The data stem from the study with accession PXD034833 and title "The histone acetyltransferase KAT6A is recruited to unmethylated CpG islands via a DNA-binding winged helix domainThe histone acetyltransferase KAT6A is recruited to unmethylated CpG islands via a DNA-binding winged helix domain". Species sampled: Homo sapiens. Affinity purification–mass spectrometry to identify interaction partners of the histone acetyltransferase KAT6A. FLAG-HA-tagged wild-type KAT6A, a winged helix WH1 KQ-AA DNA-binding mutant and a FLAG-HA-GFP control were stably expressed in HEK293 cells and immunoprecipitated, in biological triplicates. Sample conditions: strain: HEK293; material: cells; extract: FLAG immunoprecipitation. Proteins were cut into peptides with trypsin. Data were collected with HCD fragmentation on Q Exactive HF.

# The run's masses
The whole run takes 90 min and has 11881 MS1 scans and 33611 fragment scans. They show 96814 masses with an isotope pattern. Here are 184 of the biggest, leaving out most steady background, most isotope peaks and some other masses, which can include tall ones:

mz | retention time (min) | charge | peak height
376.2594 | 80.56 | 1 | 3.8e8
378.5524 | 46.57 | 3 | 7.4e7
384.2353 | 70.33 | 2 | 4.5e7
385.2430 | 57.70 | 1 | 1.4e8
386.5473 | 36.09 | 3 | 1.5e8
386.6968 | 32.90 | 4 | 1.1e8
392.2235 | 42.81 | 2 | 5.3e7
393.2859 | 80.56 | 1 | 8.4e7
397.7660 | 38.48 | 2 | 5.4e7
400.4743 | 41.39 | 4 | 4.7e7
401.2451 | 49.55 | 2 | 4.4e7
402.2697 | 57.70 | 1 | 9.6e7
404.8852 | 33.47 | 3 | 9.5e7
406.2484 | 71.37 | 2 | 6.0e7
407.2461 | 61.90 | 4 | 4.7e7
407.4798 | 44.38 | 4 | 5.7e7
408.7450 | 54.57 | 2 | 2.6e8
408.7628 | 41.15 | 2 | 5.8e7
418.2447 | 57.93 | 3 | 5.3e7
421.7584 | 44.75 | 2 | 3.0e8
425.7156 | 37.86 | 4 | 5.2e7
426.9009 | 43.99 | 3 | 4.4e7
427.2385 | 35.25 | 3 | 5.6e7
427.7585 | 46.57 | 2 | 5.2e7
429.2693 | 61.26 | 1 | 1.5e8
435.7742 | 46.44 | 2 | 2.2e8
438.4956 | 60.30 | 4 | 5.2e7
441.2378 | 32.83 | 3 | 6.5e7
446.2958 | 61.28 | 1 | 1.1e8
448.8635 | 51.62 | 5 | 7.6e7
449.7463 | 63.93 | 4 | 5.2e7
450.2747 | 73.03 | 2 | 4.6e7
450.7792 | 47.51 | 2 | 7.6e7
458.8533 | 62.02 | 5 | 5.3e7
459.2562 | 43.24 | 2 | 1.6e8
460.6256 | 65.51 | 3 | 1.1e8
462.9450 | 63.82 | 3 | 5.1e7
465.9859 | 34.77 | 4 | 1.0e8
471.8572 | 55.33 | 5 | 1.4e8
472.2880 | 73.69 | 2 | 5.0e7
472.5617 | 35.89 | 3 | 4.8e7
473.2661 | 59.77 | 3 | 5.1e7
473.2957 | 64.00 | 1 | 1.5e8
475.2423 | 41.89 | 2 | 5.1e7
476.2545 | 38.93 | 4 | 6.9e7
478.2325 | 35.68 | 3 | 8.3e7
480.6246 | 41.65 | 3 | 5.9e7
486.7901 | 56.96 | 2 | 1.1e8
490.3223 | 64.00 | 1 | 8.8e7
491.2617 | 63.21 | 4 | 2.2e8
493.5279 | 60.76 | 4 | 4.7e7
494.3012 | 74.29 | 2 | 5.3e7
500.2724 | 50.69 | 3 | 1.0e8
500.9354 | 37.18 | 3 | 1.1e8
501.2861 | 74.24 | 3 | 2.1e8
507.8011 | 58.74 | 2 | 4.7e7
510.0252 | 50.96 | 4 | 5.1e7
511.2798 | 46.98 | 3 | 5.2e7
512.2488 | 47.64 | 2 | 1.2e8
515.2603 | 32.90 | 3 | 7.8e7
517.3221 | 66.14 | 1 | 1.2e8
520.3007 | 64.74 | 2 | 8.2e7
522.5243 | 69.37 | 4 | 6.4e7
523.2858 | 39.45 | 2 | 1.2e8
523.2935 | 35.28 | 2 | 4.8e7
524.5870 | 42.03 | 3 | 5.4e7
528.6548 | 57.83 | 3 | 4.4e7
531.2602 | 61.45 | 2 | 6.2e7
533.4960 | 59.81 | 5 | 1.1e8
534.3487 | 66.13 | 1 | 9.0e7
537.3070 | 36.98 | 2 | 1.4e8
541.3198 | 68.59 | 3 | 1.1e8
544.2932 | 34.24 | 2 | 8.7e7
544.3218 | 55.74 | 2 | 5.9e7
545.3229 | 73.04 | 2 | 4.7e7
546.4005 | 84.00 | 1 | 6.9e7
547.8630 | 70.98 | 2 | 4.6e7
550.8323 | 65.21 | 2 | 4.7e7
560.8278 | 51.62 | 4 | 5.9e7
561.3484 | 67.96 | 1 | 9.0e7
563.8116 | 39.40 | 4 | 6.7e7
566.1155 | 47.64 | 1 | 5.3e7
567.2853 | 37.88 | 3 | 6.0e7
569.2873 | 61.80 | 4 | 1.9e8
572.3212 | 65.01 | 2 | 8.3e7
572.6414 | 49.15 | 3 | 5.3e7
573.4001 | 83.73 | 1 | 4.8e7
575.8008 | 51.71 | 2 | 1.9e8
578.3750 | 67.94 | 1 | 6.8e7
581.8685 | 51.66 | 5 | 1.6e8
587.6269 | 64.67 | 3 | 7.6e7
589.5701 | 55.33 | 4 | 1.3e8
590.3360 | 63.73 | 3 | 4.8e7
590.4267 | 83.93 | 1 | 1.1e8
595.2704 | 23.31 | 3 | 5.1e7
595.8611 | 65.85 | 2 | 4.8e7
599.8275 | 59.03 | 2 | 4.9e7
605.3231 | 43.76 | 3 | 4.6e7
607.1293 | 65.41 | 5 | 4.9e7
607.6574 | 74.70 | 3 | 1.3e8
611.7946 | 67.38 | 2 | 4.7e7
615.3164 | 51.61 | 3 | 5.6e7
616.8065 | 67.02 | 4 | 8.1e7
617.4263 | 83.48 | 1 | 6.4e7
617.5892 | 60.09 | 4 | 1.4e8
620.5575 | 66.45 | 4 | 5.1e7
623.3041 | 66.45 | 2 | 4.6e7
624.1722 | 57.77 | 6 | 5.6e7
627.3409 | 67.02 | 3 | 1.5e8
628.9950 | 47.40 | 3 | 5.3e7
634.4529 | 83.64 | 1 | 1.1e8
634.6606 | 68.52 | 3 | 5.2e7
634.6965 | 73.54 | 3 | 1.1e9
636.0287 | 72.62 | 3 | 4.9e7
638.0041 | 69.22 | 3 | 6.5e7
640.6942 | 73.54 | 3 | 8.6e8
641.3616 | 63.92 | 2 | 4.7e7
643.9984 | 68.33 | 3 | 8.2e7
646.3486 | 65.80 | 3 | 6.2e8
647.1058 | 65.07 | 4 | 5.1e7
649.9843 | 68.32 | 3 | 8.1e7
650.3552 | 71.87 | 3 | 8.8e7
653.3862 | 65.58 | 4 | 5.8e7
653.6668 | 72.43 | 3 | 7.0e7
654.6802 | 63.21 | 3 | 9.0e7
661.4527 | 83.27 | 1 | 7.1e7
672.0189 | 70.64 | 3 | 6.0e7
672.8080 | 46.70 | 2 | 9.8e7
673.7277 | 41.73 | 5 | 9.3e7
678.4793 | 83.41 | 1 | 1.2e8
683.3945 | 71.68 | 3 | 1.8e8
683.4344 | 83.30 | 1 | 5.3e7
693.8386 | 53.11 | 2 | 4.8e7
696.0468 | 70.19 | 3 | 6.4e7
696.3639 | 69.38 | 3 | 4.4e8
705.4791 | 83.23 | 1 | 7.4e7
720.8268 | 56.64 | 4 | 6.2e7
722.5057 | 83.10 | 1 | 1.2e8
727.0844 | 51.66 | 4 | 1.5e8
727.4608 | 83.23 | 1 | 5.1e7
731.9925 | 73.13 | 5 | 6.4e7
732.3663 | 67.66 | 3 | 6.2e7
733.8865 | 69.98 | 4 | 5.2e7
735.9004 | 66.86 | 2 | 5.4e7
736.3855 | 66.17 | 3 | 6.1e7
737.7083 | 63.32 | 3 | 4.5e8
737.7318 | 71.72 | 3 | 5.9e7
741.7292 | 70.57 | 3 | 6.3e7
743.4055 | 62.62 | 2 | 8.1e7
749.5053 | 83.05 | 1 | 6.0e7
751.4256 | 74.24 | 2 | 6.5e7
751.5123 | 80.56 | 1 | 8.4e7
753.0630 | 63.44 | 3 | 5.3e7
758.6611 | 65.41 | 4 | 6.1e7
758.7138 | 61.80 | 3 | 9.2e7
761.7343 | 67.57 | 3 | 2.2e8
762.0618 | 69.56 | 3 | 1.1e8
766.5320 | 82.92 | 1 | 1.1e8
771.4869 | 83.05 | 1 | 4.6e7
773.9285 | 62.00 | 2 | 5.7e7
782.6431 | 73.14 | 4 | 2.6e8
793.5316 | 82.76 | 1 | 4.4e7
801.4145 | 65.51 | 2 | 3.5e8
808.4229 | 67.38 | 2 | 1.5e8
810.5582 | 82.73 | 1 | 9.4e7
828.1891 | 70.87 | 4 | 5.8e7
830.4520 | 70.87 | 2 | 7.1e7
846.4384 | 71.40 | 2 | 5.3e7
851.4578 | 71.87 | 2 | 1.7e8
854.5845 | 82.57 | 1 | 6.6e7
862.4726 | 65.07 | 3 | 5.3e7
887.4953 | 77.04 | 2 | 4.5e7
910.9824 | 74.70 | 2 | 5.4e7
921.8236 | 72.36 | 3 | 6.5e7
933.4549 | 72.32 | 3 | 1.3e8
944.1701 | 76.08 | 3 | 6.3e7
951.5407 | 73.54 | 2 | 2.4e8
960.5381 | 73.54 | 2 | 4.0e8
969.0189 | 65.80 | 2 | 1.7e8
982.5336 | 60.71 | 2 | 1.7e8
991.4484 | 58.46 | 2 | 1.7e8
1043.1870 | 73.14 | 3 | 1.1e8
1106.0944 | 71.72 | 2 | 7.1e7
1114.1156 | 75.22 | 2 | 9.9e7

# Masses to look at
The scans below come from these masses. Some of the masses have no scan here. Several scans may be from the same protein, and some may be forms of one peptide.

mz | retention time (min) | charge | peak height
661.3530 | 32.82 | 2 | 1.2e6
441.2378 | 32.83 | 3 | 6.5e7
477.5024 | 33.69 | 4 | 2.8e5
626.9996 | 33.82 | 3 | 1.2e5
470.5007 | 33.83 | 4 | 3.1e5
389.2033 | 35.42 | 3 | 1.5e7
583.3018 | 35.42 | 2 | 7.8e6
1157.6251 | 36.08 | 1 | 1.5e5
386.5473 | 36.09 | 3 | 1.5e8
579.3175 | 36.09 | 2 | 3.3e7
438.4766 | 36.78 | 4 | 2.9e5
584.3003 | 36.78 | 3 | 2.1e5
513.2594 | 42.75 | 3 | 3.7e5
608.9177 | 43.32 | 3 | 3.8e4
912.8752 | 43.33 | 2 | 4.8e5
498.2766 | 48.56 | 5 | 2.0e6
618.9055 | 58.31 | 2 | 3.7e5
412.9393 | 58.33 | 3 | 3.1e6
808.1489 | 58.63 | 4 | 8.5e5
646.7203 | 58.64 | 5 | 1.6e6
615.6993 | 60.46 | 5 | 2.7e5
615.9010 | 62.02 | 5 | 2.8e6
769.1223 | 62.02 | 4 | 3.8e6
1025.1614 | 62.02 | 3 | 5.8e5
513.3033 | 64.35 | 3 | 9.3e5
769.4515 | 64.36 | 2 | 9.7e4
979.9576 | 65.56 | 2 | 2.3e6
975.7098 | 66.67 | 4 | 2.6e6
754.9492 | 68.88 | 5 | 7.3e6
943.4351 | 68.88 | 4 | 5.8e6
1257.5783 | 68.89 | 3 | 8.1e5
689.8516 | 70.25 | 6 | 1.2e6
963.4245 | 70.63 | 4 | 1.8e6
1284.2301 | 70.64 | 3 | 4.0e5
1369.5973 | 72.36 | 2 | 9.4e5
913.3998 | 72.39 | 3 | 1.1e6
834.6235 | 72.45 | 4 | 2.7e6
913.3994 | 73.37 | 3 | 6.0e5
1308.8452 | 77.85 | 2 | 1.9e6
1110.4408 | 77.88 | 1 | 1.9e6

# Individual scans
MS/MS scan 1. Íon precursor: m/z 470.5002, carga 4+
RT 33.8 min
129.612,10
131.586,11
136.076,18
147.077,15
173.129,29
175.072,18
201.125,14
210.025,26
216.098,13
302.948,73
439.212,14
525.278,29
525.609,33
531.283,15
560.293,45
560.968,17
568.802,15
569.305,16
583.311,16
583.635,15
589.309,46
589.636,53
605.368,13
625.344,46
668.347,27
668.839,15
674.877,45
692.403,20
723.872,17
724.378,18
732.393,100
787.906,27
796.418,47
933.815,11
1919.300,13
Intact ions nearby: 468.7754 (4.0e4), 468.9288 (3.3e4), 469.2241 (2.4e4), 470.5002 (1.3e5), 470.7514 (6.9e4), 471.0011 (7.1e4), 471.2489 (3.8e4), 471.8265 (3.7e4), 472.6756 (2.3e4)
Proposed peptides:
  LSSQDVLRC(+57.02)QSSSKRK [99%]
Source protein: Histone acetyltransferase KAT6A (KAT6A, Q92794)
Fragment assignments: y5 605.368 | y6 692.403 | y9++ 568.802 | y10++ 625.344 | y11++ 674.877 | y12++ 732.393 | y13++ 796.418 | y13+++ 531.283 | y14+++ 560.293 | y15+++ 589.309 | b2 201.125 | y12-NH3++ 723.872 | y13-NH3++ 787.906 | a2 173.129 | internal SS-CO 147.077 | internal SS 175.072 | internal SQ 216.098 | y9++ M+1 569.305 | y12-NH3++ M+1 724.378

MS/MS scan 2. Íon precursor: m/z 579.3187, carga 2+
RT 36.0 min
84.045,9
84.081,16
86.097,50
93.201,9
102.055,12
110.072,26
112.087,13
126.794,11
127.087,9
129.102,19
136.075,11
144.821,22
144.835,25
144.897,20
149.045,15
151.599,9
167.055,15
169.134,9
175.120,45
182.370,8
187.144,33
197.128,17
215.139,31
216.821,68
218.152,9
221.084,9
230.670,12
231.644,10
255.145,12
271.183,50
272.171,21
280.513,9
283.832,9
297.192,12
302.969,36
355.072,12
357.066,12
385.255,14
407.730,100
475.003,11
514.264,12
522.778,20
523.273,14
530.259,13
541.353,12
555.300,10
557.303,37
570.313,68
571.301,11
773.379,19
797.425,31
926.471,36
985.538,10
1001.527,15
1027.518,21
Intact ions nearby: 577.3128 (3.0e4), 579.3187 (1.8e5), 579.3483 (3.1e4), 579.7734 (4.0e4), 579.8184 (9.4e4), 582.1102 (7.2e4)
Proposed peptides:
  LTEGSERLPR [99%]
Source protein: Histone acetyltransferase KAT6A (KAT6A, Q92794)
Fragment assignments: y1 175.120 | y2 272.171 | y3 385.255 | y4 541.353 | y7++ 407.730 | y9++ 522.778 | b2 215.139 | b7 773.379 | y2-NH3 255.145 | y7-NH3 797.425 | y8-NH3 926.471 | y9-NH3 1027.518 | y9-NH3++ 514.264 | b2-H2O 197.128 | a2 187.144 | parent-H2O++ 570.313 | E-H2O immonium 84.045 | L/I immonium 86.097 | E immonium 102.055 | R-NH3 immonium 112.087

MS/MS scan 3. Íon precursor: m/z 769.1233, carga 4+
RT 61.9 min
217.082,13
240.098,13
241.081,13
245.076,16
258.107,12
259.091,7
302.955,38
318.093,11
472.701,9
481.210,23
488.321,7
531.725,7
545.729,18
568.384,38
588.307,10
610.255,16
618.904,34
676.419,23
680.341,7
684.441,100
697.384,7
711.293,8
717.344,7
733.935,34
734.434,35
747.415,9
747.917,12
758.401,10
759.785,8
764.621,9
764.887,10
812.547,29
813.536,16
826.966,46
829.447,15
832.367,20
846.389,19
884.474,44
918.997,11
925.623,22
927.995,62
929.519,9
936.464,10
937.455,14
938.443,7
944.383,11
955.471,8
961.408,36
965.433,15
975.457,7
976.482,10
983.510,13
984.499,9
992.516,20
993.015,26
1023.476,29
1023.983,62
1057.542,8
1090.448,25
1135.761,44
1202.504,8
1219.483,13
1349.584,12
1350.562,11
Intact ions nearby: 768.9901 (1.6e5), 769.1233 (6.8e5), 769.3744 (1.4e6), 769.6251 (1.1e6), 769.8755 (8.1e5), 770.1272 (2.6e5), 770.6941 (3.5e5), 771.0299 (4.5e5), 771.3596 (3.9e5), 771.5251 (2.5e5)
Proposed peptides:
  KSKDEEEDEESDDADDTPILKPVSLLR [99%]
Source protein: Histone acetyltransferase KAT6A (KAT6A, Q92794)
Fragment assignments: y4 488.321 | y6 684.441 | y7 812.547 | y8 925.623 | y10 1135.761 | y10++ 568.384 | y11++ 618.904 | y12++ 676.419 | y13++ 733.935 | y15++ 826.966 | y16++ 884.474 | y17++ 927.995 | y18++ 992.516 | b5 588.307 | b6 717.344 | b7 846.389 | b8 961.408 | b8++ 481.210 | b9 1090.448 | b9++ 545.729 | b10 1219.483 | b10++ 610.255 | b12++ 711.293 | y17-H2O++ 918.997 | y18-H2O++ 983.510 | b8-NH3 944.383 | b8-NH3++ 472.701 | b13-H2O++ 759.785 | parent-H2O++++ 764.621 | internal ES 217.082 | internal EE-H2O 241.081 | internal DE 245.076 | internal EE 259.091 | internal SDD 318.093 | y13++ M+1 734.434 | y18++ M+1 993.015

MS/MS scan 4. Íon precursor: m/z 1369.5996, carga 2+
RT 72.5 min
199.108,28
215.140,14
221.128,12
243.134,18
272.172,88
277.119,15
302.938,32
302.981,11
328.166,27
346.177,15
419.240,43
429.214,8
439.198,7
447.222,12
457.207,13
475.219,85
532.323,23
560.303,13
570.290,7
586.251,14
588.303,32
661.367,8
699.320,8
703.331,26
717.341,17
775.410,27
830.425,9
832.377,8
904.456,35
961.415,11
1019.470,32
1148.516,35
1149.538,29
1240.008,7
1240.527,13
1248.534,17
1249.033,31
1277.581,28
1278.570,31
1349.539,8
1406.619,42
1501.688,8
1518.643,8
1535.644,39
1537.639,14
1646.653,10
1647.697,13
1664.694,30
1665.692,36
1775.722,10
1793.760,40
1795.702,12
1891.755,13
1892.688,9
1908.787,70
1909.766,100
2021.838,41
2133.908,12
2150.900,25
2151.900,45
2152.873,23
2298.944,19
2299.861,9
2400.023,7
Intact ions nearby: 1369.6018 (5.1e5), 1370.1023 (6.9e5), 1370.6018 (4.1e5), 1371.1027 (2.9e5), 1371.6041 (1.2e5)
Proposed peptides:
  LEPTFEIDEEEEEEDENELFPR [99%]
Source protein: Histone acetyltransferase KAT6A (KAT6A, Q92794)
Fragment assignments: y2 272.172 | y3 419.240 | y4 532.323 | y5 661.367 | y6 775.410 | y7 904.456 | y8 1019.470 | y9 1148.516 | y10 1277.581 | y11 1406.619 | y12 1535.644 | y13 1664.694 | y14 1793.760 | y15 1908.787 | y16 2021.838 | y17 2150.900 | y20++ 1248.534 | b2 243.134 | b5 588.303 | b6 717.341 | b7 830.425 | y12-NH3 1518.643 | y13-H2O 1646.653 | y13-NH3 1647.697 | y14-H2O 1775.722 | y15-NH3 1891.755 | y20-NH3++ 1240.008 | b5-H2O 570.290 | a2 215.140 | internal PT 199.108 | internal FE 277.119 | internal PTF-H2O 328.166 | internal PTF 346.177 | internal EPTF 475.219 | internal PTFEID 703.331 | y20++ M+1 1249.033 | y13 M+1 1665.692 | y17 M+1 2151.900

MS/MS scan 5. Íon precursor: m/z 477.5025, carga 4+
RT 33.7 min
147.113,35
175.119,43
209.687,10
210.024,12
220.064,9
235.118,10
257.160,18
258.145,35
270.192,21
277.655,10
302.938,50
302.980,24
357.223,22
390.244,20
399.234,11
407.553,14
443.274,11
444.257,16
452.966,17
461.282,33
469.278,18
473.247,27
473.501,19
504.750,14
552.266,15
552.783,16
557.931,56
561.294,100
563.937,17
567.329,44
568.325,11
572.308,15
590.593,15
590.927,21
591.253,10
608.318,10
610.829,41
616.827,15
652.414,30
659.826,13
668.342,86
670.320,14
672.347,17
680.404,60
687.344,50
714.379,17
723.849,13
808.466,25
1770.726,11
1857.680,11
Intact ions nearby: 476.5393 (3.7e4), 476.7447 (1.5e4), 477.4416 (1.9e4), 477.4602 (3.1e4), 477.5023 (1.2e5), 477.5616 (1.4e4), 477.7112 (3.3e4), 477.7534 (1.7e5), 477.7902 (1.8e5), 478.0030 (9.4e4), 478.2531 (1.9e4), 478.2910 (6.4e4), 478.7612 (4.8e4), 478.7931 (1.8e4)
Proposed peptides:
  RLSSQDVLRC(+57.02)QSSSKR [99%]
Source protein: Histone acetyltransferase KAT6A (KAT6A, Q92794)
Fragment assignments: y1 175.119 | y3 390.244 | y8++ 504.750 | y9++ 561.294 | y10++ 610.829 | y10+++ 407.553 | y11++ 668.342 | b2 270.192 | b3 357.223 | b4 444.257 | b5 572.308 | b6 687.344 | b10++ 608.318 | b11++ 672.347 | y9-NH3++ 552.783 | y11-NH3++ 659.826 | y12-NH3++ 723.849 | b5-H2O++ 277.655 | b6-NH3 670.320 | parent-NH3++++ 473.247 | parent-NH3++++ M+1 473.501

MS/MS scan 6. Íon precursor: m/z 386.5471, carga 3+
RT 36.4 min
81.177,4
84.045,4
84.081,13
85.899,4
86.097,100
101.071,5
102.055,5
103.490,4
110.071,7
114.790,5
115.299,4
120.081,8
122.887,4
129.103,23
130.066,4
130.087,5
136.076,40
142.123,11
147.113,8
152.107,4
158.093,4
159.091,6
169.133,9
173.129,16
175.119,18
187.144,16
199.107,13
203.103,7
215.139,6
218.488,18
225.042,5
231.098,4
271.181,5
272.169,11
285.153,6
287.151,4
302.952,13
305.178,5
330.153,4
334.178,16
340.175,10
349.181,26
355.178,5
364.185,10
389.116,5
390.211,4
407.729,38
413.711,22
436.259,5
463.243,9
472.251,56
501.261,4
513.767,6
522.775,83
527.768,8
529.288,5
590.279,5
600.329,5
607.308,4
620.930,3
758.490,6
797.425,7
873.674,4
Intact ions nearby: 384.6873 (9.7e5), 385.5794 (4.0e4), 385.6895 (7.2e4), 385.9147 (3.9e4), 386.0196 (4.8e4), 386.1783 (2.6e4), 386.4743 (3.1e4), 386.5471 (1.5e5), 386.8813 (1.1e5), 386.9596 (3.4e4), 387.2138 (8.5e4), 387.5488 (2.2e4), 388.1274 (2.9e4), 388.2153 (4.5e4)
Same neutral mass as scan 2, in a different charge state and at about the same time. Recurring here: that scan's b2, y1, y2, y7++ and y9++.
Proposed peptides:
  LTEGSERLPR [99%]
Source protein: Histone acetyltransferase KAT6A (KAT6A, Q92794)
Fragment assignments: y1 175.119 | y2 272.169 | y4++ 271.181 | y7++ 407.729 | y8++ 472.251 | y9++ 522.775 | b2 215.139 | y1-NH3 158.093 | y7-NH3 797.425 | y8-H2O++ 463.243 | y9-H2O++ 513.767 | a2 187.144 | internal TE-CO 203.103 | internal TE 231.098 | E-H2O immonium 84.045 | L/I immonium 86.097 | E immonium 102.055

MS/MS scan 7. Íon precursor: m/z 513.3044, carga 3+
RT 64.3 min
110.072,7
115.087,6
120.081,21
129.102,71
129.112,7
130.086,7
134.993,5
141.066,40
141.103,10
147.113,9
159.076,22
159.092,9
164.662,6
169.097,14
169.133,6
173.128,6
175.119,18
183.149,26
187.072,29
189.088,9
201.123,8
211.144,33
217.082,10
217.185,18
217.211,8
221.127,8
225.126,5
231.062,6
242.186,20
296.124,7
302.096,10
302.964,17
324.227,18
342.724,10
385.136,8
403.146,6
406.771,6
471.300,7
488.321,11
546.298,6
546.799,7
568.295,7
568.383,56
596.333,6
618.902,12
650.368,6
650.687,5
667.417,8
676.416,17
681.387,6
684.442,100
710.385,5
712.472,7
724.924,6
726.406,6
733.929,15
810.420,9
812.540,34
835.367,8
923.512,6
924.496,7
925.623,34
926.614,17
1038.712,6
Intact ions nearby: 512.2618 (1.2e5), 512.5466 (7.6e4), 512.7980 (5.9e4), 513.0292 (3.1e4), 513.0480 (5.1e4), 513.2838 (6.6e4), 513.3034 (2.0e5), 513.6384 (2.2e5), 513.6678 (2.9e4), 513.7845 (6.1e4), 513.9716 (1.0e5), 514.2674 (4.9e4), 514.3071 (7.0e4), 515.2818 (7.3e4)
Relative to scan 3, the neutral mass is about 1535.57 Da lighter. Recurring here: scan 3's y4, y6, y7, y8, y10++, y11++, y12++ and y13++.
Proposed peptides:
  ADDTPILKPVSLLR [99%]
Source protein: Histone acetyltransferase KAT6A (KAT6A, Q92794)
Fragment assignments: y1 175.119 | y4 488.321 | y6 684.442 | y6++ 342.724 | y7 812.540 | y7++ 406.771 | y8 925.623 | y9 1038.712 | y10++ 568.383 | y11++ 618.902 | y12++ 676.416 | y13++ 733.929 | b2 187.072 | b3 302.096 | b4 403.146 | y4-NH3 471.300 | y6-NH3 667.417 | y13-H2O++ 724.924 | b4-H2O 385.136 | a2 159.076 | internal SL-CO 173.128 | internal PI-CO 183.149 | internal DT-CO 189.088 | internal SL 201.123 | internal PI 211.144 | internal DT 217.082 | internal DD 231.062 | internal LK 242.186 | internal PIL 324.227 | R immonium 129.112

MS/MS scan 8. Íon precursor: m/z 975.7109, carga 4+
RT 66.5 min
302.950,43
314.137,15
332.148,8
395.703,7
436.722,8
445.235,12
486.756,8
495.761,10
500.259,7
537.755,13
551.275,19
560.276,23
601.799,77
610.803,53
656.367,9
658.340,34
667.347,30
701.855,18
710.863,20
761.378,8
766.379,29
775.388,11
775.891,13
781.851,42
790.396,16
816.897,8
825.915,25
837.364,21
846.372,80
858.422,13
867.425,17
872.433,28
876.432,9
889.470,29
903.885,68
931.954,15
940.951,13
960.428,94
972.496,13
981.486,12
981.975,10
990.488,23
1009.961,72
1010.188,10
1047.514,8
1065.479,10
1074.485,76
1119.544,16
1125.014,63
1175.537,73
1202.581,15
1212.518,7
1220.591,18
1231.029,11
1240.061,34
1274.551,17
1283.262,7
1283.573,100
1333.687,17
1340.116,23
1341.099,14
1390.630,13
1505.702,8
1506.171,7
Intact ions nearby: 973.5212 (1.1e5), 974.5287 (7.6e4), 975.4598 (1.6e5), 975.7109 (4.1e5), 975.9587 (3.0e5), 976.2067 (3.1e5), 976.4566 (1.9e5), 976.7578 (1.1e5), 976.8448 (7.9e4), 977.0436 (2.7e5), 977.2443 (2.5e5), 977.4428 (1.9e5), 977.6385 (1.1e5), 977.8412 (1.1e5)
Proposed peptides:
  KHHNSSVVTETISETTEVLDEPFEDSDSERPMPR selected as M+1 [98%]
Source protein: Histone acetyltransferase KAT6A (KAT6A, Q92794)
Fragment assignments: y4 500.259 | y5 656.367 | y7 872.433 | y7++ 436.722 | y9 1074.485 | y9++ 537.755 | y13++ 781.851 | y14++ 846.372 | y15++ 903.885 | y16++ 960.428 | y17++ 1009.961 | y19++ 1125.014 | y20++ 1175.537 | y21++ 1240.061 | y22++ 1283.573 | y23++ 1340.116 | y24++ 1390.630 | y26++ 1505.702 | b7 790.396 | b7++ 395.703 | b8 889.470 | b8++ 445.235 | b9++ 495.761 | b10 1119.544 | b10++ 560.276 | b11 1220.591 | b11++ 610.803 | b12 1333.687 | b12++ 667.347 | b13++ 710.863 | b14++ 775.388 | b15++ 825.915 | b16++ 876.432 | b17++ 940.951 | b18++ 990.488 | y14-H2O++ 837.364 | y18-H2O++ 1065.479 | y21-H2O++ 1231.029 | y22-H2O++ 1274.551 | b9-H2O 972.496 | b9-H2O++ 486.756 | b10-H2O++ 551.275 | b11-H2O 1202.581 | b11-H2O++ 601.799 | b12-H2O++ 658.340 | b13-H2O++ 701.855 | b14-H2O++ 766.379 | b15-H2O++ 816.897 | b16-H2O++ 867.425 | b17-H2O++ 931.954 | b18-H2O++ 981.486 | b18-NH3++ 981.975 | internal TET-H2O 314.137 | internal TET 332.148 | b14++ M+1 775.891

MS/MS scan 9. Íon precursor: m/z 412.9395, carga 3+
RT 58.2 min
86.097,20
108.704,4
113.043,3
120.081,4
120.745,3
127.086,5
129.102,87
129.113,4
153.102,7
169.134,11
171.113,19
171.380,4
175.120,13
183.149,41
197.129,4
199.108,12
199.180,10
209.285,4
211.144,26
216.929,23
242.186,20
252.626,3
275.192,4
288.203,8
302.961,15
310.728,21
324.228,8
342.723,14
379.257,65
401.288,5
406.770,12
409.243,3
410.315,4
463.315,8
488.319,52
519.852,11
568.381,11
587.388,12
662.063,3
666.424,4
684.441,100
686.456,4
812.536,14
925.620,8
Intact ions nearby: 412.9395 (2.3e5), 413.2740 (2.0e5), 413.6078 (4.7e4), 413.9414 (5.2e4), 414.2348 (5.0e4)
Relative to scan 7, the neutral mass is about 301.09 Da lighter. The peaks in common include scan 7's y1, y4, y6, y6++, y7, y7++, y8 and y10++.
Proposed peptides:
  TPILKPVSLLR [99%]
Source protein: Histone acetyltransferase KAT6A (KAT6A, Q92794)
Fragment assignments: y1 175.120 | y2 288.203 | y3 401.288 | y4 488.319 | y5 587.388 | y6 684.441 | y6++ 342.723 | y7 812.536 | y7++ 406.770 | y8 925.620 | y8++ 463.315 | y9++ 519.852 | y10++ 568.381 | y10+++ 379.257 | b2 199.108 | y6-H2O 666.424 | a2 171.113 | internal PV-CO 169.134 | internal PI-CO 183.149 | internal PV 197.129 | internal PI 211.144 | internal LK 242.186 | internal PIL 324.228 | L/I immonium 86.097 | R immonium 129.113

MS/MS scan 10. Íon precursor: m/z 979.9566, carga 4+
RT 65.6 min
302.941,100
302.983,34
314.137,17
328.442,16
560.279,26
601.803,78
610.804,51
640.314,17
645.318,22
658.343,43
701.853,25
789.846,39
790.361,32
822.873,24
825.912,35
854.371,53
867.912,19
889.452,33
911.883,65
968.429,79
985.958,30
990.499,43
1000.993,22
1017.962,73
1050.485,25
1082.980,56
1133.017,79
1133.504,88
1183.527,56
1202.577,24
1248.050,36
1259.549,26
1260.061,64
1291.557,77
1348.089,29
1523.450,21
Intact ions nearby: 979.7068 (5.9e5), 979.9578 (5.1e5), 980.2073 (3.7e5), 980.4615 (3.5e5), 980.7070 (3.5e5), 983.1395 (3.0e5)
Proposed peptides:
  KHHNSSVVTETISETTEVLDEPFEDSDSERPM(+15.99)PR selected as M+2 [85%]
  none of these [15%]
Source protein: Histone acetyltransferase KAT6A (KAT6A, Q92794)
Fragment assignments: y13++ 789.846 | y14++ 854.371 | y15++ 911.883 | y16++ 968.429 | y17++ 1017.962 | y19++ 1133.017 | y20++ 1183.527 | y21++ 1248.050 | y22++ 1291.557 | y23++ 1348.089 | y30+++ 1133.504 | b8 889.452 | b9 990.499 | b10++ 560.279 | b11++ 610.804 | b15++ 825.912 | y17-CH4SO++ 985.958 | b11-H2O 1202.577 | b11-H2O++ 601.803 | b12-H2O++ 658.343 | b13-H2O++ 701.853 | b16-NH3++ 867.912

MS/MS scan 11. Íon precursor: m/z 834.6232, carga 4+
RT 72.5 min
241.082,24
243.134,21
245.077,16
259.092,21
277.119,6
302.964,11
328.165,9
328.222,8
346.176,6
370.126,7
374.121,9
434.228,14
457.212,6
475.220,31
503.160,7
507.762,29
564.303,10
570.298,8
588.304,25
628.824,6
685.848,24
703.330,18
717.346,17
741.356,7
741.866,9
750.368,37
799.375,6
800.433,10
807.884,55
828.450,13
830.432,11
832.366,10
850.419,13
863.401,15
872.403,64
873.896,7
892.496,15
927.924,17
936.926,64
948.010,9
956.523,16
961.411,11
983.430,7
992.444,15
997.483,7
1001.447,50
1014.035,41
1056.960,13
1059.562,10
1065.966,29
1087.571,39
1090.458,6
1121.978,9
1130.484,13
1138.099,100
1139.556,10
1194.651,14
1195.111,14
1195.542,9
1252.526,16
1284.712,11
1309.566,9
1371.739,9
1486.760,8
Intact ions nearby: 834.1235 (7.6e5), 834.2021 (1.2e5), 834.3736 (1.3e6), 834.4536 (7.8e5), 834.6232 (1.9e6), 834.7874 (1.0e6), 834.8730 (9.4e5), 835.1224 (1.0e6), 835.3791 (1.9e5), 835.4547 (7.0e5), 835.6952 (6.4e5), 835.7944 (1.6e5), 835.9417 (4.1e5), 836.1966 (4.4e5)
Proposed peptides:
  LEPTFEIDEEEEEEDENELFPREYFR selected as M+2 [99%]
Source protein: Histone acetyltransferase KAT6A (KAT6A, Q92794)
Fragment assignments: y6++ 434.228 | y7++ 507.762 | y8++ 564.303 | y9++ 628.824 | y10++ 685.848 | y11++ 750.368 | y12++ 807.884 | y13++ 872.403 | y14++ 936.926 | y15++ 1001.447 | y16++ 1065.966 | y17++ 1130.484 | y19++ 1252.526 | b2 243.134 | b5 588.304 | b6 717.346 | b7 830.432 | y6-NH3 850.419 | y7-NH3 997.483 | y11-H2O++ 741.356 | y12-NH3++ 799.375 | y13-H2O++ 863.401 | y14-H2O++ 927.924 | y15-H2O++ 992.444 | y16-H2O++ 1056.960 | y17-NH3++ 1121.978 | b5-H2O 570.298 | internal EE-H2O 241.082 | internal DE 245.077 | internal EE 259.092 | internal FE 277.119 | internal PTF-H2O 328.165 | internal PTF 346.176 | internal DEE 374.121 | internal EPTF 475.220 | internal DEEE 503.160 | internal PTFEID 703.330

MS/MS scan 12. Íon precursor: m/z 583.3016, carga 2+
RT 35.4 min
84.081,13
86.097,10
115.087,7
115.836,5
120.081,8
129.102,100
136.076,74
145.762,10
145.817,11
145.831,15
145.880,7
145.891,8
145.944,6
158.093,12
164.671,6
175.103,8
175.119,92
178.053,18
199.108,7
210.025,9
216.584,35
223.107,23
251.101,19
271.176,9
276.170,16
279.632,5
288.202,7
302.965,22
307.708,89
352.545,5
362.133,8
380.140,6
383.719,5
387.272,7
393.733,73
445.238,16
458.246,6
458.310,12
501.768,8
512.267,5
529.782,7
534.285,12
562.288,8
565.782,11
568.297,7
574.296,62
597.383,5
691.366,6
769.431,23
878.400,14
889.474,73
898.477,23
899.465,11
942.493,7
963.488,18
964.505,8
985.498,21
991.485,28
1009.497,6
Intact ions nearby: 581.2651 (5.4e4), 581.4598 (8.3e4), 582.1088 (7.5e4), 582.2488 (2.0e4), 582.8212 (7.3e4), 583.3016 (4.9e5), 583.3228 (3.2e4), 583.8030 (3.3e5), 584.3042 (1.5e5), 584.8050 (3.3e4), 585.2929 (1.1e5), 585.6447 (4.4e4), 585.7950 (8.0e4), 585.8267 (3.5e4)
Proposed peptides:
  YSEGDRAVLR [99%]
Source protein: Histone acetyltransferase KAT6A (KAT6A, Q92794)
Fragment assignments: y1 175.119 | y2 288.202 | y3 387.272 | y4 458.310 | y5++ 307.708 | y7++ 393.733 | y9++ 501.768 | b2 251.101 | b3 380.140 | b8 878.400 | b9 991.485 | y1-NH3 158.093 | y2-NH3 271.176 | y5-NH3 597.383 | y7-NH3 769.431 | y8-NH3 898.477 | y9-NH3 985.498 | b3-H2O 362.133 | a2 223.107 | a9 963.488 | parent-H2O++ 574.296 | L/I immonium 86.097 | Y immonium 136.076

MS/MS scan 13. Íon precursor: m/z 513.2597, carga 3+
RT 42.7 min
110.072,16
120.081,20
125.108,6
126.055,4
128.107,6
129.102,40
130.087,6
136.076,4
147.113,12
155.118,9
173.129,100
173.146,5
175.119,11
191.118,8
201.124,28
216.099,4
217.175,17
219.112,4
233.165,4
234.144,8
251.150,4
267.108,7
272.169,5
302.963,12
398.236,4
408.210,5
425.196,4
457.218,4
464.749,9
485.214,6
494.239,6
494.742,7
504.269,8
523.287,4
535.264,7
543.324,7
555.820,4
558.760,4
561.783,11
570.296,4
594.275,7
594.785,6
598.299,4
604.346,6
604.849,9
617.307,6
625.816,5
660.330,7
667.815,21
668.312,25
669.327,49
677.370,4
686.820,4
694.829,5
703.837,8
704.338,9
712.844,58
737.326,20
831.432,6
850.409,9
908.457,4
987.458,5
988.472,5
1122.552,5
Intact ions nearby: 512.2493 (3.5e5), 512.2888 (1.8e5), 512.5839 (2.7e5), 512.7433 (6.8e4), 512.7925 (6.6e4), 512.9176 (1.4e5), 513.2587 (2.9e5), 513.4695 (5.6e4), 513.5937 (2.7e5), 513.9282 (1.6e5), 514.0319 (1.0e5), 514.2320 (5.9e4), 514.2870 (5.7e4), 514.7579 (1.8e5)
Against scan 1, the neutral mass is about 341.21 Da lighter. Recurring here: that scan's b2. Moved by the same mass, divided by the ion's charge: that scan's y11++ to 504.269 (y9++ here), y12++ to 561.783 (y10++ here), y13++ to 625.816 (y11++ here).
Proposed peptides:
  LSSQDVLRCQSSSK [99%]
Source protein: Histone acetyltransferase KAT6A (KAT6A, Q92794)
Fragment assignments: y1 147.113 | y2 234.144 | y4 408.210 | y8 908.457 | y9++ 504.269 | y10 1122.552 | y10++ 561.783 | y11++ 625.816 | y12++ 669.327 | y13++ 712.844 | b2 201.124 | y1-H2O 129.102 | y1-NH3 130.087 | y13-H2O++ 703.837 | a2 173.129 | internal SQ 216.099 | y13-H2O++ M+1 704.338

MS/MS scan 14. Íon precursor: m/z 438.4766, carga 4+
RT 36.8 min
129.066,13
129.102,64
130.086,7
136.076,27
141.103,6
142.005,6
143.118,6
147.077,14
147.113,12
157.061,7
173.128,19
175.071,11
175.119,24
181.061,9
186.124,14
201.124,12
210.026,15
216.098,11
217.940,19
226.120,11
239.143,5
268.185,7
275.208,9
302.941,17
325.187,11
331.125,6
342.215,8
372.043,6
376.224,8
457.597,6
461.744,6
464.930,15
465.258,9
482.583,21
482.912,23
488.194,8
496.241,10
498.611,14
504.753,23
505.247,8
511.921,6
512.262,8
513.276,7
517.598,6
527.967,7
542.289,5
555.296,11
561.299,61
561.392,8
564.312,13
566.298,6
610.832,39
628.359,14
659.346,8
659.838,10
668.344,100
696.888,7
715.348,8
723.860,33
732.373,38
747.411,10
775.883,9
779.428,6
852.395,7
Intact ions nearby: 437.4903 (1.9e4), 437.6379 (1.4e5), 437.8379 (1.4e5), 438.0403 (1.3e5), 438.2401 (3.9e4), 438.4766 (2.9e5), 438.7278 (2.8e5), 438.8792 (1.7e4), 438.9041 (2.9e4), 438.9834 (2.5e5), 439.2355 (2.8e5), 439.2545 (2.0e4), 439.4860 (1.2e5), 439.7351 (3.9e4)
Compared with scan 1, the neutral mass is about 128.09 Da lighter. Shared peaks include scan 1's b2. Moved by the same mass, divided by the ion's charge: that scan's y6 to 564.312 (y5 here), y9++ to 504.753 (y8++ here), y10++ to 561.299 (y9++ here), y11++ to 610.832 (y10++ here), y12++ to 668.344 (y11++ here).
Proposed peptides:
  LSSQDVLRC(+57.02)QSSSKR [99%]
Source protein: Histone acetyltransferase KAT6A (KAT6A, Q92794)
Fragment assignments: y1 175.119 | y4++ 239.143 | y5 564.312 | y7 852.395 | y8++ 504.753 | y9++ 561.299 | y10++ 610.832 | y11++ 668.344 | y12++ 732.373 | y13++ 775.883 | y13+++ 517.598 | b2 201.124 | y8-NH3++ 496.241 | y11-H2O++ 659.346 | y11-NH3++ 659.838 | y12-NH3++ 723.860 | a2 173.128 | internal SS-CO 147.077 | internal SS-H2O 157.061 | internal SS 175.071 | internal SQ 216.098 | internal SQD 331.125

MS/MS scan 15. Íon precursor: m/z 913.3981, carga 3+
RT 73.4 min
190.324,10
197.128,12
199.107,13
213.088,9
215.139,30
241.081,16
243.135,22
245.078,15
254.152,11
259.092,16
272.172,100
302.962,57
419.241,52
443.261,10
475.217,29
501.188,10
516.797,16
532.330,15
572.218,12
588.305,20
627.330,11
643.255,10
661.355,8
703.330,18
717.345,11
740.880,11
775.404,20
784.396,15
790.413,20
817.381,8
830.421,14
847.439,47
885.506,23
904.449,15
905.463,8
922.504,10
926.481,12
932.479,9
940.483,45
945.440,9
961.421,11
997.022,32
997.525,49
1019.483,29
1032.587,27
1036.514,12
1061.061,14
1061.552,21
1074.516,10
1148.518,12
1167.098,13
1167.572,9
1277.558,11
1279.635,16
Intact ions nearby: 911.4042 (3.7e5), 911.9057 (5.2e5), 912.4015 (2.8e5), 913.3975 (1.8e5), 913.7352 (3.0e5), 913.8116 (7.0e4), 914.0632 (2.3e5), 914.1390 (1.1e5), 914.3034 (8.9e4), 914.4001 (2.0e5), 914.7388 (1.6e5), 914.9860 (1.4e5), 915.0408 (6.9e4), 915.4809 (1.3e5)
The same neutral mass as scan 4, at another charge. Recurring here: scan 4's y3, y4, y5, y6, y7, y8, y9 and y10.
Proposed peptides:
  LEPTFEIDEEEEEEDENELFPR [99%]
Source protein: Histone acetyltransferase KAT6A (KAT6A, Q92794)
Fragment assignments: y2 272.172 | y3 419.241 | y4 532.330 | y5 661.355 | y6 775.404 | y7 904.449 | y8 1019.483 | y9 1148.518 | y10 1277.558 | b2 243.135 | b5 588.305 | b6 717.345 | b7 830.421 | b8 945.440 | b9 1074.516 | a2 215.139 | internal EPTF 475.217 | internal PTFEID 703.330

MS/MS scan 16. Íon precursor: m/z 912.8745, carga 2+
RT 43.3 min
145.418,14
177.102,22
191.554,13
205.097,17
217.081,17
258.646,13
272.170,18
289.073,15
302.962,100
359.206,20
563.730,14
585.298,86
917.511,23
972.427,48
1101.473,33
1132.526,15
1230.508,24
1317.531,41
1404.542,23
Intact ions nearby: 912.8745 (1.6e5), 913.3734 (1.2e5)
Proposed peptides:
  GFSESSEEEEEPESPR [99%]
Source protein: Histone acetyltransferase KAT6A (KAT6A, Q92794)
Fragment assignments: y2 272.170 | y3 359.206 | y5 585.298 | y8 972.427 | y9 1101.473 | y10 1230.508 | y11 1317.531 | b2 205.097 | a2 177.102 | internal SE 217.081

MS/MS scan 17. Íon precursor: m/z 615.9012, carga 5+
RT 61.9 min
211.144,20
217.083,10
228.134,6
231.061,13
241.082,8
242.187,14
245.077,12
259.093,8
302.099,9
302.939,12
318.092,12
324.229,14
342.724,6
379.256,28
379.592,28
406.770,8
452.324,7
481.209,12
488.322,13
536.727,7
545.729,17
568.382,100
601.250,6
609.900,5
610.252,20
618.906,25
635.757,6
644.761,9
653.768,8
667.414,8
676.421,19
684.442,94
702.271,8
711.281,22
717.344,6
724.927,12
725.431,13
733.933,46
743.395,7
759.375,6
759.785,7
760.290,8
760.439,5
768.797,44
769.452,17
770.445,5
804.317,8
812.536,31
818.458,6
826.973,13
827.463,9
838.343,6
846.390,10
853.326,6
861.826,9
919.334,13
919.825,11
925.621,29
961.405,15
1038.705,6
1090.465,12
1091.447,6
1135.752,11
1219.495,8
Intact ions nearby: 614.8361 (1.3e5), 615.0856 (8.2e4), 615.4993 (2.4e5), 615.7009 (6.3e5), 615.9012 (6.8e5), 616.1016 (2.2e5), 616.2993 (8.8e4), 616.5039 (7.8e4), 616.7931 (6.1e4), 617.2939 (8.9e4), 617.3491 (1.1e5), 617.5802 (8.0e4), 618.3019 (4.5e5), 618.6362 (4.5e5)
Proposed peptides:
  KSKDEEEDEESDDADDTPILKPVSLLR selected as M+2 [99%]
Source protein: Histone acetyltransferase KAT6A (KAT6A, Q92794)
Fragment assignments: y4 488.322 | y6 684.442 | y6++ 342.724 | y7 812.536 | y7++ 406.770 | y8 925.621 | y9 1038.705 | y10 1135.752 | y10++ 568.382 | y10+++ 379.256 | y11++ 618.906 | y12++ 676.421 | y13++ 733.933 | y14++ 769.452 | y15++ 826.973 | b6 717.344 | b7 846.390 | b8 961.405 | b8++ 481.209 | b9++ 545.729 | b10 1219.495 | b10++ 610.252 | b11++ 653.768 | b12++ 711.281 | b13++ 768.797 | b14++ 804.317 | b15++ 861.826 | b16++ 919.334 | y6-NH3 667.414 | y11-H2O++ 609.900 | y13-H2O++ 724.927 | y14-H2O++ 760.439 | y15-NH3++ 818.458 | b9-H2O++ 536.727 | b10-H2O++ 601.250 | b11-H2O++ 644.761 | b12-H2O++ 702.271 | b13-H2O++ 759.785 | b13-NH3++ 760.290 | internal PI 211.144 | internal ES 217.083 | internal DD 231.061 | internal EE-H2O 241.082 | internal LK 242.187 | internal DE 245.077 | internal EE 259.093 | internal DDA 302.099 | internal SDD 318.092 | internal PIL 324.229 | internal PILK 452.324 | y10+++ M+1 379.592 | y13-H2O++ M+1 725.431

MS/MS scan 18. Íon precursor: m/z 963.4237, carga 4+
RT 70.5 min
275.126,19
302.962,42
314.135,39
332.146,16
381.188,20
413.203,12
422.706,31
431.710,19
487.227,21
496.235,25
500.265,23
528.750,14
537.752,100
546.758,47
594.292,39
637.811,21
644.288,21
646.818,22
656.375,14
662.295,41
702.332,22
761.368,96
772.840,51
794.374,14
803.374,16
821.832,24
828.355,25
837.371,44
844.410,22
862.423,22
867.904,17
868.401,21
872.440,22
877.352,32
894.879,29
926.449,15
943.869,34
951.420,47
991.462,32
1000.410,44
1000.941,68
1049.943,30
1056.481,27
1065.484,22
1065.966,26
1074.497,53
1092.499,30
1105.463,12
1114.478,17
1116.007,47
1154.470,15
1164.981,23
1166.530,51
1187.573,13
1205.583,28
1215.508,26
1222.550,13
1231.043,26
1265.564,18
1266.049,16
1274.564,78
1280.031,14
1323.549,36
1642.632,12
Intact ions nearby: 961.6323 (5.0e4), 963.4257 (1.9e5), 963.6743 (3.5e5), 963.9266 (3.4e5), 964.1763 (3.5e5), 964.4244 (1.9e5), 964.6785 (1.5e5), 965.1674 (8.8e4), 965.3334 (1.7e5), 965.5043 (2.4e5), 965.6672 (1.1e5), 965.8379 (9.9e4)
Proposed peptides:
  HHNSSVVTETISETTEVLDEPFEDS(+79.97)DSERPMPR [90%]
  HHNSSVVTETISETTEVLDEPFEDSDS(+79.97)ERPMPR [5%]
Too few site-determining ions to place the modification firmly.
Source protein: Histone acetyltransferase KAT6A (KAT6A, Q92794)
Fragment assignments, taking the likeliest candidate: y4 500.265 | y5 656.375 | y7 872.440 | y9 1154.470 | y13 1642.632 | y13++ 821.832 | y15++ 943.869 | y16++ 1000.410 | y17++ 1049.943 | y18++ 1114.478 | y19++ 1164.981 | y20++ 1215.508 | y21++ 1280.031 | y22++ 1323.549 | b2 275.126 | b6 662.295 | b7 761.368 | b7++ 381.188 | b8 862.423 | b8++ 431.710 | b9 991.462 | b9++ 496.235 | b10 1092.499 | b10++ 546.758 | b11 1205.583 | b12++ 646.818 | b17++ 926.449 | y9-H3PO4 1056.481 | y9-H3PO4++ 528.750 | y13-H3PO4++ 772.840 | y14-H3PO4++ 837.371 | y14-H2O++ 877.352 | y15-H3PO4++ 894.879 | y16-H3PO4++ 951.420 | y17-H3PO4++ 1000.941 | y18-H3PO4++ 1065.484 | y18-H2O++ 1105.463 | y19-H3PO4++ 1116.007 | y20-H3PO4++ 1166.530 | y21-H3PO4++ 1231.043 | y22-H3PO4++ 1274.564 | b6-H2O 644.288 | b8-H2O 844.410 | b8-H2O++ 422.706 | b9-H2O++ 487.227 | b10-H2O 1074.497 | b10-H2O++ 537.752 | b11-H2O 1187.573 | b11-H2O++ 594.292 | b12-H2O++ 637.811 | b13-H2O++ 702.332 | b15-H2O++ 803.374 | b16-H2O++ 867.904 | b16-NH3++ 868.401 | internal TET-H2O 314.135 | internal TET 332.146

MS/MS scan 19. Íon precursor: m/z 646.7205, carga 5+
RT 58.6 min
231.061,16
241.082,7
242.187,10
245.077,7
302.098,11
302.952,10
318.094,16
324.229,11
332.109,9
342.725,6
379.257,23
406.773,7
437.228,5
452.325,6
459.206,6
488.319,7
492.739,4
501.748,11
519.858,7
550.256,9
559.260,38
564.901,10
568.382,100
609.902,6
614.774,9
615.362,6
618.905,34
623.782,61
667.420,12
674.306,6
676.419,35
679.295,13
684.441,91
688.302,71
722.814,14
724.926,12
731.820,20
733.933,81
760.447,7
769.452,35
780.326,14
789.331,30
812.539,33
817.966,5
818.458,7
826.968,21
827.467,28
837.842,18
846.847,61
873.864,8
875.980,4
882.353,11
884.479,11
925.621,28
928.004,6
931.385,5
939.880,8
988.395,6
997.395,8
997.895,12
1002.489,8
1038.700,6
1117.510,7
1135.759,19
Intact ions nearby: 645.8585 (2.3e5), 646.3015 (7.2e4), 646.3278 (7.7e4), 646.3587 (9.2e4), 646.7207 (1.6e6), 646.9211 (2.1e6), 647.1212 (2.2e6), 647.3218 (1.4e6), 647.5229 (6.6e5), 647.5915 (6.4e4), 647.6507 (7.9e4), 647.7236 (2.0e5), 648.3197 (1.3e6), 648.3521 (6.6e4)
Against scan 3, the neutral mass is about 156.10 Da heavier. Recurring here: that scan's y10, y10++, y11++, y12++, y13++, y15++, y16++ and y17++. Moved by the same mass, divided by the ion's charge: scan 3's b7 to 1002.489 (b8 here), b8 to 1117.510 (b9 here), b8++ to 559.260 (b9++ here), b9++ to 623.782 (b10++ here), b10++ to 688.302 (b11++ here).
Proposed peptides:
  RKSKDEEEDEESDDADDTPILKPVSLLR [99%]
Source protein: Histone acetyltransferase KAT6A (KAT6A, Q92794)
Fragment assignments: y4 488.319 | y6 684.441 | y6++ 342.725 | y7 812.539 | y7++ 406.773 | y8 925.621 | y9 1038.700 | y9++ 519.858 | y10 1135.759 | y10++ 568.382 | y10+++ 379.257 | y11++ 618.905 | y12++ 676.419 | y13++ 733.933 | y14++ 769.452 | y15++ 826.968 | y16++ 884.479 | y17++ 928.004 | b5 615.362 | b7++ 437.228 | b8 1002.489 | b8++ 501.748 | b9 1117.510 | b9++ 559.260 | b10++ 623.782 | b11++ 688.302 | b11+++ 459.206 | b12++ 731.820 | b13++ 789.331 | b14++ 846.847 | b14+++ 564.901 | b16++ 939.880 | b17++ 997.395 | y6-NH3 667.420 | y11-H2O++ 609.902 | y13-H2O++ 724.926 | y14-H2O++ 760.447 | y15-H2O++ 817.966 | y15-NH3++ 818.458 | b8-H2O++ 492.739 | b9-H2O++ 550.256 | b10-H2O++ 614.774 | b11-H2O++ 679.295 | b12-H2O++ 722.814 | b13-H2O++ 780.326 | b14-H2O++ 837.842 | b17-H2O++ 988.395 | internal DD 231.061 | internal LK 242.187 | internal DE 245.077 | internal DDA 302.098 | internal SDD 318.094 | internal PIL 324.229 | internal ESD 332.109 | internal PILK 452.325 | y15++ M+1 827.467 | b17++ M+1 997.895

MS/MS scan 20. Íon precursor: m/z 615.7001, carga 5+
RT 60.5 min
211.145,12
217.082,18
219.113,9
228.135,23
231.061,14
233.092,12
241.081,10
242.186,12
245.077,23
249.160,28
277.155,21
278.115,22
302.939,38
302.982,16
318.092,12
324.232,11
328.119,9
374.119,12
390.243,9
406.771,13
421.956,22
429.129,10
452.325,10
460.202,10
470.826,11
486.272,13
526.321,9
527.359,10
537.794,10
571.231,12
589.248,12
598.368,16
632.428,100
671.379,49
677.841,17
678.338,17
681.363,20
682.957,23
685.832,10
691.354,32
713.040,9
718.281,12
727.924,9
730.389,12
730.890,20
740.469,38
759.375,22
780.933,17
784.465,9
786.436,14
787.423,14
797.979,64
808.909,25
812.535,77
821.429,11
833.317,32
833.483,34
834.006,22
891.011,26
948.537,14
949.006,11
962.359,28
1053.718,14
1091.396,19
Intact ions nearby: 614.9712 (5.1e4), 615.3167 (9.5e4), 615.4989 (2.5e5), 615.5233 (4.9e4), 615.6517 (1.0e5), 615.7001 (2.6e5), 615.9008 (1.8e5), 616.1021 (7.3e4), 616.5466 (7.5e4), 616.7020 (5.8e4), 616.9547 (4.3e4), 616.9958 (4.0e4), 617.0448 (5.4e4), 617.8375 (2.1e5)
Proposed peptides:
  SKDEEEDEESDDADDTPILKPVSLLRK selected as M+1 [99%]
Source protein: Histone acetyltransferase KAT6A (KAT6A, Q92794)
Fragment assignments: y7 812.535 | y7++ 406.771 | y8++ 470.826 | y9 1053.718 | y9++ 527.359 | y11++ 632.428 | y11+++ 421.956 | y12++ 682.957 | y13++ 740.469 | y14++ 797.979 | y15++ 833.483 | y16++ 891.011 | y17++ 948.537 | b4 460.202 | b5 589.248 | b6 718.281 | b7 833.317 | b8 962.359 | b9 1091.396 | b5-H2O 571.231 | internal PI 211.145 | internal ES 217.082 | internal DD 231.061 | internal LK 242.186 | internal DE 245.077 | internal SDD 318.092 | internal DEE 374.119 | internal PILK 452.325

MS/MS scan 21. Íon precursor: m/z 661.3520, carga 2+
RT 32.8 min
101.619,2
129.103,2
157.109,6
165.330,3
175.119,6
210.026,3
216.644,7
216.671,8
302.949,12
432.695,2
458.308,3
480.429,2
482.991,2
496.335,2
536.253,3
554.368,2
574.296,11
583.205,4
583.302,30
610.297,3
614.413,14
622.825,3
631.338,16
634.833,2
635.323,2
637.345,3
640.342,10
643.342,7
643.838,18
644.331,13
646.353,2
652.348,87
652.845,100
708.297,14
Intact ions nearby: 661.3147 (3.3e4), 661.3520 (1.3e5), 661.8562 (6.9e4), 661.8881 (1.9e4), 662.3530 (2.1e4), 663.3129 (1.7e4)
Compared with scan 12, the neutral mass is about 156.10 Da heavier. Recurring here: scan 12's y1 and y4. Moved by the same mass: that scan's b3 to 536.253 (b4 here).
Proposed peptides:
  RYSEGDRAVLR [99%]
Source protein: Histone acetyltransferase KAT6A (KAT6A, Q92794)
Fragment assignments: y1 175.119 | y4 458.308 | y5 614.413 | y10++ 583.302 | b4 536.253 | b6 708.297 | b7++ 432.695 | b10++ 574.296 | y1-H2O 157.109 | parent-H2O++ 652.348 | parent-NH3++ 652.845

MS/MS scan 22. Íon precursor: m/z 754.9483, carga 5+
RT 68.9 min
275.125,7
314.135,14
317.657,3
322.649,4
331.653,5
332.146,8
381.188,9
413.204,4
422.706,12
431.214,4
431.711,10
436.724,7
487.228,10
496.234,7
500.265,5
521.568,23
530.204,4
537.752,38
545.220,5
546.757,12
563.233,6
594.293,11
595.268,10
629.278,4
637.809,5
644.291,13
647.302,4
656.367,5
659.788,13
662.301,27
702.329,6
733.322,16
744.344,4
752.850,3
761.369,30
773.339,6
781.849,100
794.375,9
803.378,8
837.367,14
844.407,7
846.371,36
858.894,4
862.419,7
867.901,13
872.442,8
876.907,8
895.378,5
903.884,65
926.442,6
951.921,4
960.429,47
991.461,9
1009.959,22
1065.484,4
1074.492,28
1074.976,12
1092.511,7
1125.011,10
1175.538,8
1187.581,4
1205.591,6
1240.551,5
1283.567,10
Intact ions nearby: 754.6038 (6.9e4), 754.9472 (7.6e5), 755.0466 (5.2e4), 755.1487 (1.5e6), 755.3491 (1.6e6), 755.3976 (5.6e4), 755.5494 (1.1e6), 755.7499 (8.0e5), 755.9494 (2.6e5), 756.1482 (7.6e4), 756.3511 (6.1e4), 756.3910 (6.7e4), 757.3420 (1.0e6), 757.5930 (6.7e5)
Against scan 18, this peptide measures about 79.96 Da lighter. Shared peaks include scan 18's b9++, b10, b10++, b11, b17++, y4, y5 and y7. Shifted by that mass, divided by the ion's charge: scan 18's y9 to 1074.492, y13++ to 781.849, y15++ to 903.884, y16++ to 960.429, y17++ to 1009.959.
Proposed peptides:
  HHNSSVVTETISETTEVLDEPFEDSDSERPMPR [99%]
Source protein: Histone acetyltransferase KAT6A (KAT6A, Q92794)
Fragment assignments: y4 500.265 | y5 656.367 | y7 872.442 | y7++ 436.724 | y9 1074.492 | y9++ 537.752 | y10++ 595.268 | y11++ 659.788 | y12++ 733.322 | y13++ 781.849 | y13+++ 521.568 | y14++ 846.371 | y15++ 903.884 | y16++ 960.429 | y17++ 1009.959 | y19++ 1125.011 | y20++ 1175.538 | y22++ 1283.567 | b2 275.125 | b5 563.233 | b6 662.301 | b6++ 331.653 | b7 761.369 | b7++ 381.188 | b8 862.419 | b8++ 431.711 | b9 991.461 | b9++ 496.234 | b10 1092.511 | b10++ 546.757 | b11 1205.591 | b16++ 876.907 | b17++ 926.442 | y13-NH3++ 773.339 | y14-H2O++ 837.367 | y15-NH3++ 895.378 | y16-NH3++ 951.921 | y18-H2O++ 1065.484 | b5-H2O 545.220 | b6-H2O 644.291 | b6-H2O++ 322.649 | b7-NH3 744.344 | b8-H2O 844.407 | b8-H2O++ 422.706 | b9-H2O++ 487.228 | b11-H2O 1187.581 | b11-H2O++ 594.293 | b12-H2O++ 637.809 | b13-H2O++ 702.329 | b14-H2O++ 752.850 | b15-H2O++ 803.378 | b16-H2O++ 867.901 | internal TET-H2O 314.135 | internal TET 332.146 | internal VTET 431.214

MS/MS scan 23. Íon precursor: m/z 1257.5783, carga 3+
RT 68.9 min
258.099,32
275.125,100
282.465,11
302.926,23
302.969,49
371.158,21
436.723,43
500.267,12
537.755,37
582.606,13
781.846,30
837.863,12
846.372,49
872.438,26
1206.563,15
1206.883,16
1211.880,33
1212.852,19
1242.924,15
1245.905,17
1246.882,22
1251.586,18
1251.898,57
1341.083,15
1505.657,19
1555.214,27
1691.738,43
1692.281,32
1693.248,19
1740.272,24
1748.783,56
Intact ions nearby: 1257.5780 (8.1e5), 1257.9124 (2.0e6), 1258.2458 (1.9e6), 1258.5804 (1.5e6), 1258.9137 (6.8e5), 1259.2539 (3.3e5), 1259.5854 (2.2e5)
The same neutral mass as scan 22, at another charge and at about the same time. Recurring here: scan 22's b2, y4, y7, y7++, y9++, y13++ and y14++.
Proposed peptides:
  HHNSSVVTETISETTEVLDEPFEDSDSERPMPR [90%]
Source protein: Histone acetyltransferase KAT6A (KAT6A, Q92794)
Fragment assignments: y4 500.267 | y7 872.438 | y7++ 436.723 | y9++ 537.755 | y13++ 781.846 | y14 1691.738 | y14++ 846.372 | y26++ 1505.657 | y27++ 1555.214 | y31++ 1748.783 | b2 275.125 | y14-NH3++ 837.863 | y31-NH3++ 1740.272 | b3-H2O 371.158 | parent-H2O+++ 1251.586 | parent-NH3+++ 1251.898

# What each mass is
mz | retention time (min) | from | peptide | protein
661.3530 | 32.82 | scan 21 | RYSEGDRAVLR | KAT6A
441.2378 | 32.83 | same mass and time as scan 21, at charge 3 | RYSEGDRAVLR | KAT6A
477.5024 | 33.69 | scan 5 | RLSSQDVLRC(+57.02)QSSSKR | KAT6A
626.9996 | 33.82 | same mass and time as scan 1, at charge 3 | LSSQDVLRC(+57.02)QSSSKRK | KAT6A
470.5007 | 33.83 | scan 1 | LSSQDVLRC(+57.02)QSSSKRK | KAT6A
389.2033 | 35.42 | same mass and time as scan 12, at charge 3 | YSEGDRAVLR | KAT6A
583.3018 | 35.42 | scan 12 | YSEGDRAVLR | KAT6A
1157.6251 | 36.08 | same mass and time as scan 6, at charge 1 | LTEGSERLPR | KAT6A
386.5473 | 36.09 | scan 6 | LTEGSERLPR | KAT6A
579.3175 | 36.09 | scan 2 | LTEGSERLPR | KAT6A
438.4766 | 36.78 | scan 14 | LSSQDVLRC(+57.02)QSSSKR | KAT6A
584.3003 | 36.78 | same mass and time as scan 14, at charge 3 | LSSQDVLRC(+57.02)QSSSKR | KAT6A
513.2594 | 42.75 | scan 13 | LSSQDVLRCQSSSK | KAT6A
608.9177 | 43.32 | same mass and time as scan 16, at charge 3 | GFSESSEEEEEPESPR | KAT6A
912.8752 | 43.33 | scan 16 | GFSESSEEEEEPESPR | KAT6A
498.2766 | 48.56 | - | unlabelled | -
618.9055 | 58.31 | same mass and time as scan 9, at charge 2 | TPILKPVSLLR | KAT6A
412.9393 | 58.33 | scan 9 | TPILKPVSLLR | KAT6A
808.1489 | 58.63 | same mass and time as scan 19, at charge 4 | RKSKDEEEDEESDDADDTPILKPVSLLR | KAT6A
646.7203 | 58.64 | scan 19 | RKSKDEEEDEESDDADDTPILKPVSLLR | KAT6A
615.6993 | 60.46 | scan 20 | SKDEEEDEESDDADDTPILKPVSLLRK selected as M+1 | KAT6A
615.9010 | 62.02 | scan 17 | KSKDEEEDEESDDADDTPILKPVSLLR selected as M+2 | KAT6A
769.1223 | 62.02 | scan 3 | KSKDEEEDEESDDADDTPILKPVSLLR | KAT6A
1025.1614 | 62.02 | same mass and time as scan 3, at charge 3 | KSKDEEEDEESDDADDTPILKPVSLLR | KAT6A
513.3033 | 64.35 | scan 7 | ADDTPILKPVSLLR | KAT6A
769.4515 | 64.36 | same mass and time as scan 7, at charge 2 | ADDTPILKPVSLLR | KAT6A
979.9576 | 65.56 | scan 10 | KHHNSSVVTETISETTEVLDEPFEDSDSERPM(+15.99)PR selected as M+2 | KAT6A
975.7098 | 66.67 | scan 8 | KHHNSSVVTETISETTEVLDEPFEDSDSERPMPR selected as M+1 | KAT6A
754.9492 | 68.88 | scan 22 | HHNSSVVTETISETTEVLDEPFEDSDSERPMPR | KAT6A
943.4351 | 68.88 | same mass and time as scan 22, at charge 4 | HHNSSVVTETISETTEVLDEPFEDSDSERPMPR | KAT6A
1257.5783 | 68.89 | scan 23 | HHNSSVVTETISETTEVLDEPFEDSDSERPMPR | KAT6A
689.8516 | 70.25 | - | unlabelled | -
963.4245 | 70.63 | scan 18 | HHNSSVVTETISETTEVLDEPFEDS(+79.97)DSERPMPR (site uncertain) | KAT6A
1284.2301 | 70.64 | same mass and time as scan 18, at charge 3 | HHNSSVVTETISETTEVLDEPFEDS(+79.97)DSERPMPR (site uncertain) | KAT6A
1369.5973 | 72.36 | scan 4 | LEPTFEIDEEEEEEDENELFPR | KAT6A
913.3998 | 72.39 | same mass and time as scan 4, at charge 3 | LEPTFEIDEEEEEEDENELFPR | KAT6A
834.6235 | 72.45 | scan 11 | LEPTFEIDEEEEEEDENELFPREYFR selected as M+2 | KAT6A
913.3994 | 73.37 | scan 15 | LEPTFEIDEEEEEEDENELFPR | KAT6A
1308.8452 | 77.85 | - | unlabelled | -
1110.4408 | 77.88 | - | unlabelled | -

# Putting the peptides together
- Scans 1, 2, 3, 4, 5, 6, 7, 8, 9, 10, 11, 12, 13, 14, 15, 16, 17, 18, 19, 20, 21, 22 and 23: 17 peptides of Histone acetyltransferase KAT6A (KAT6A, Q92794). These scans cover residues 962-998 and 1027-1130 of its 2004 residues.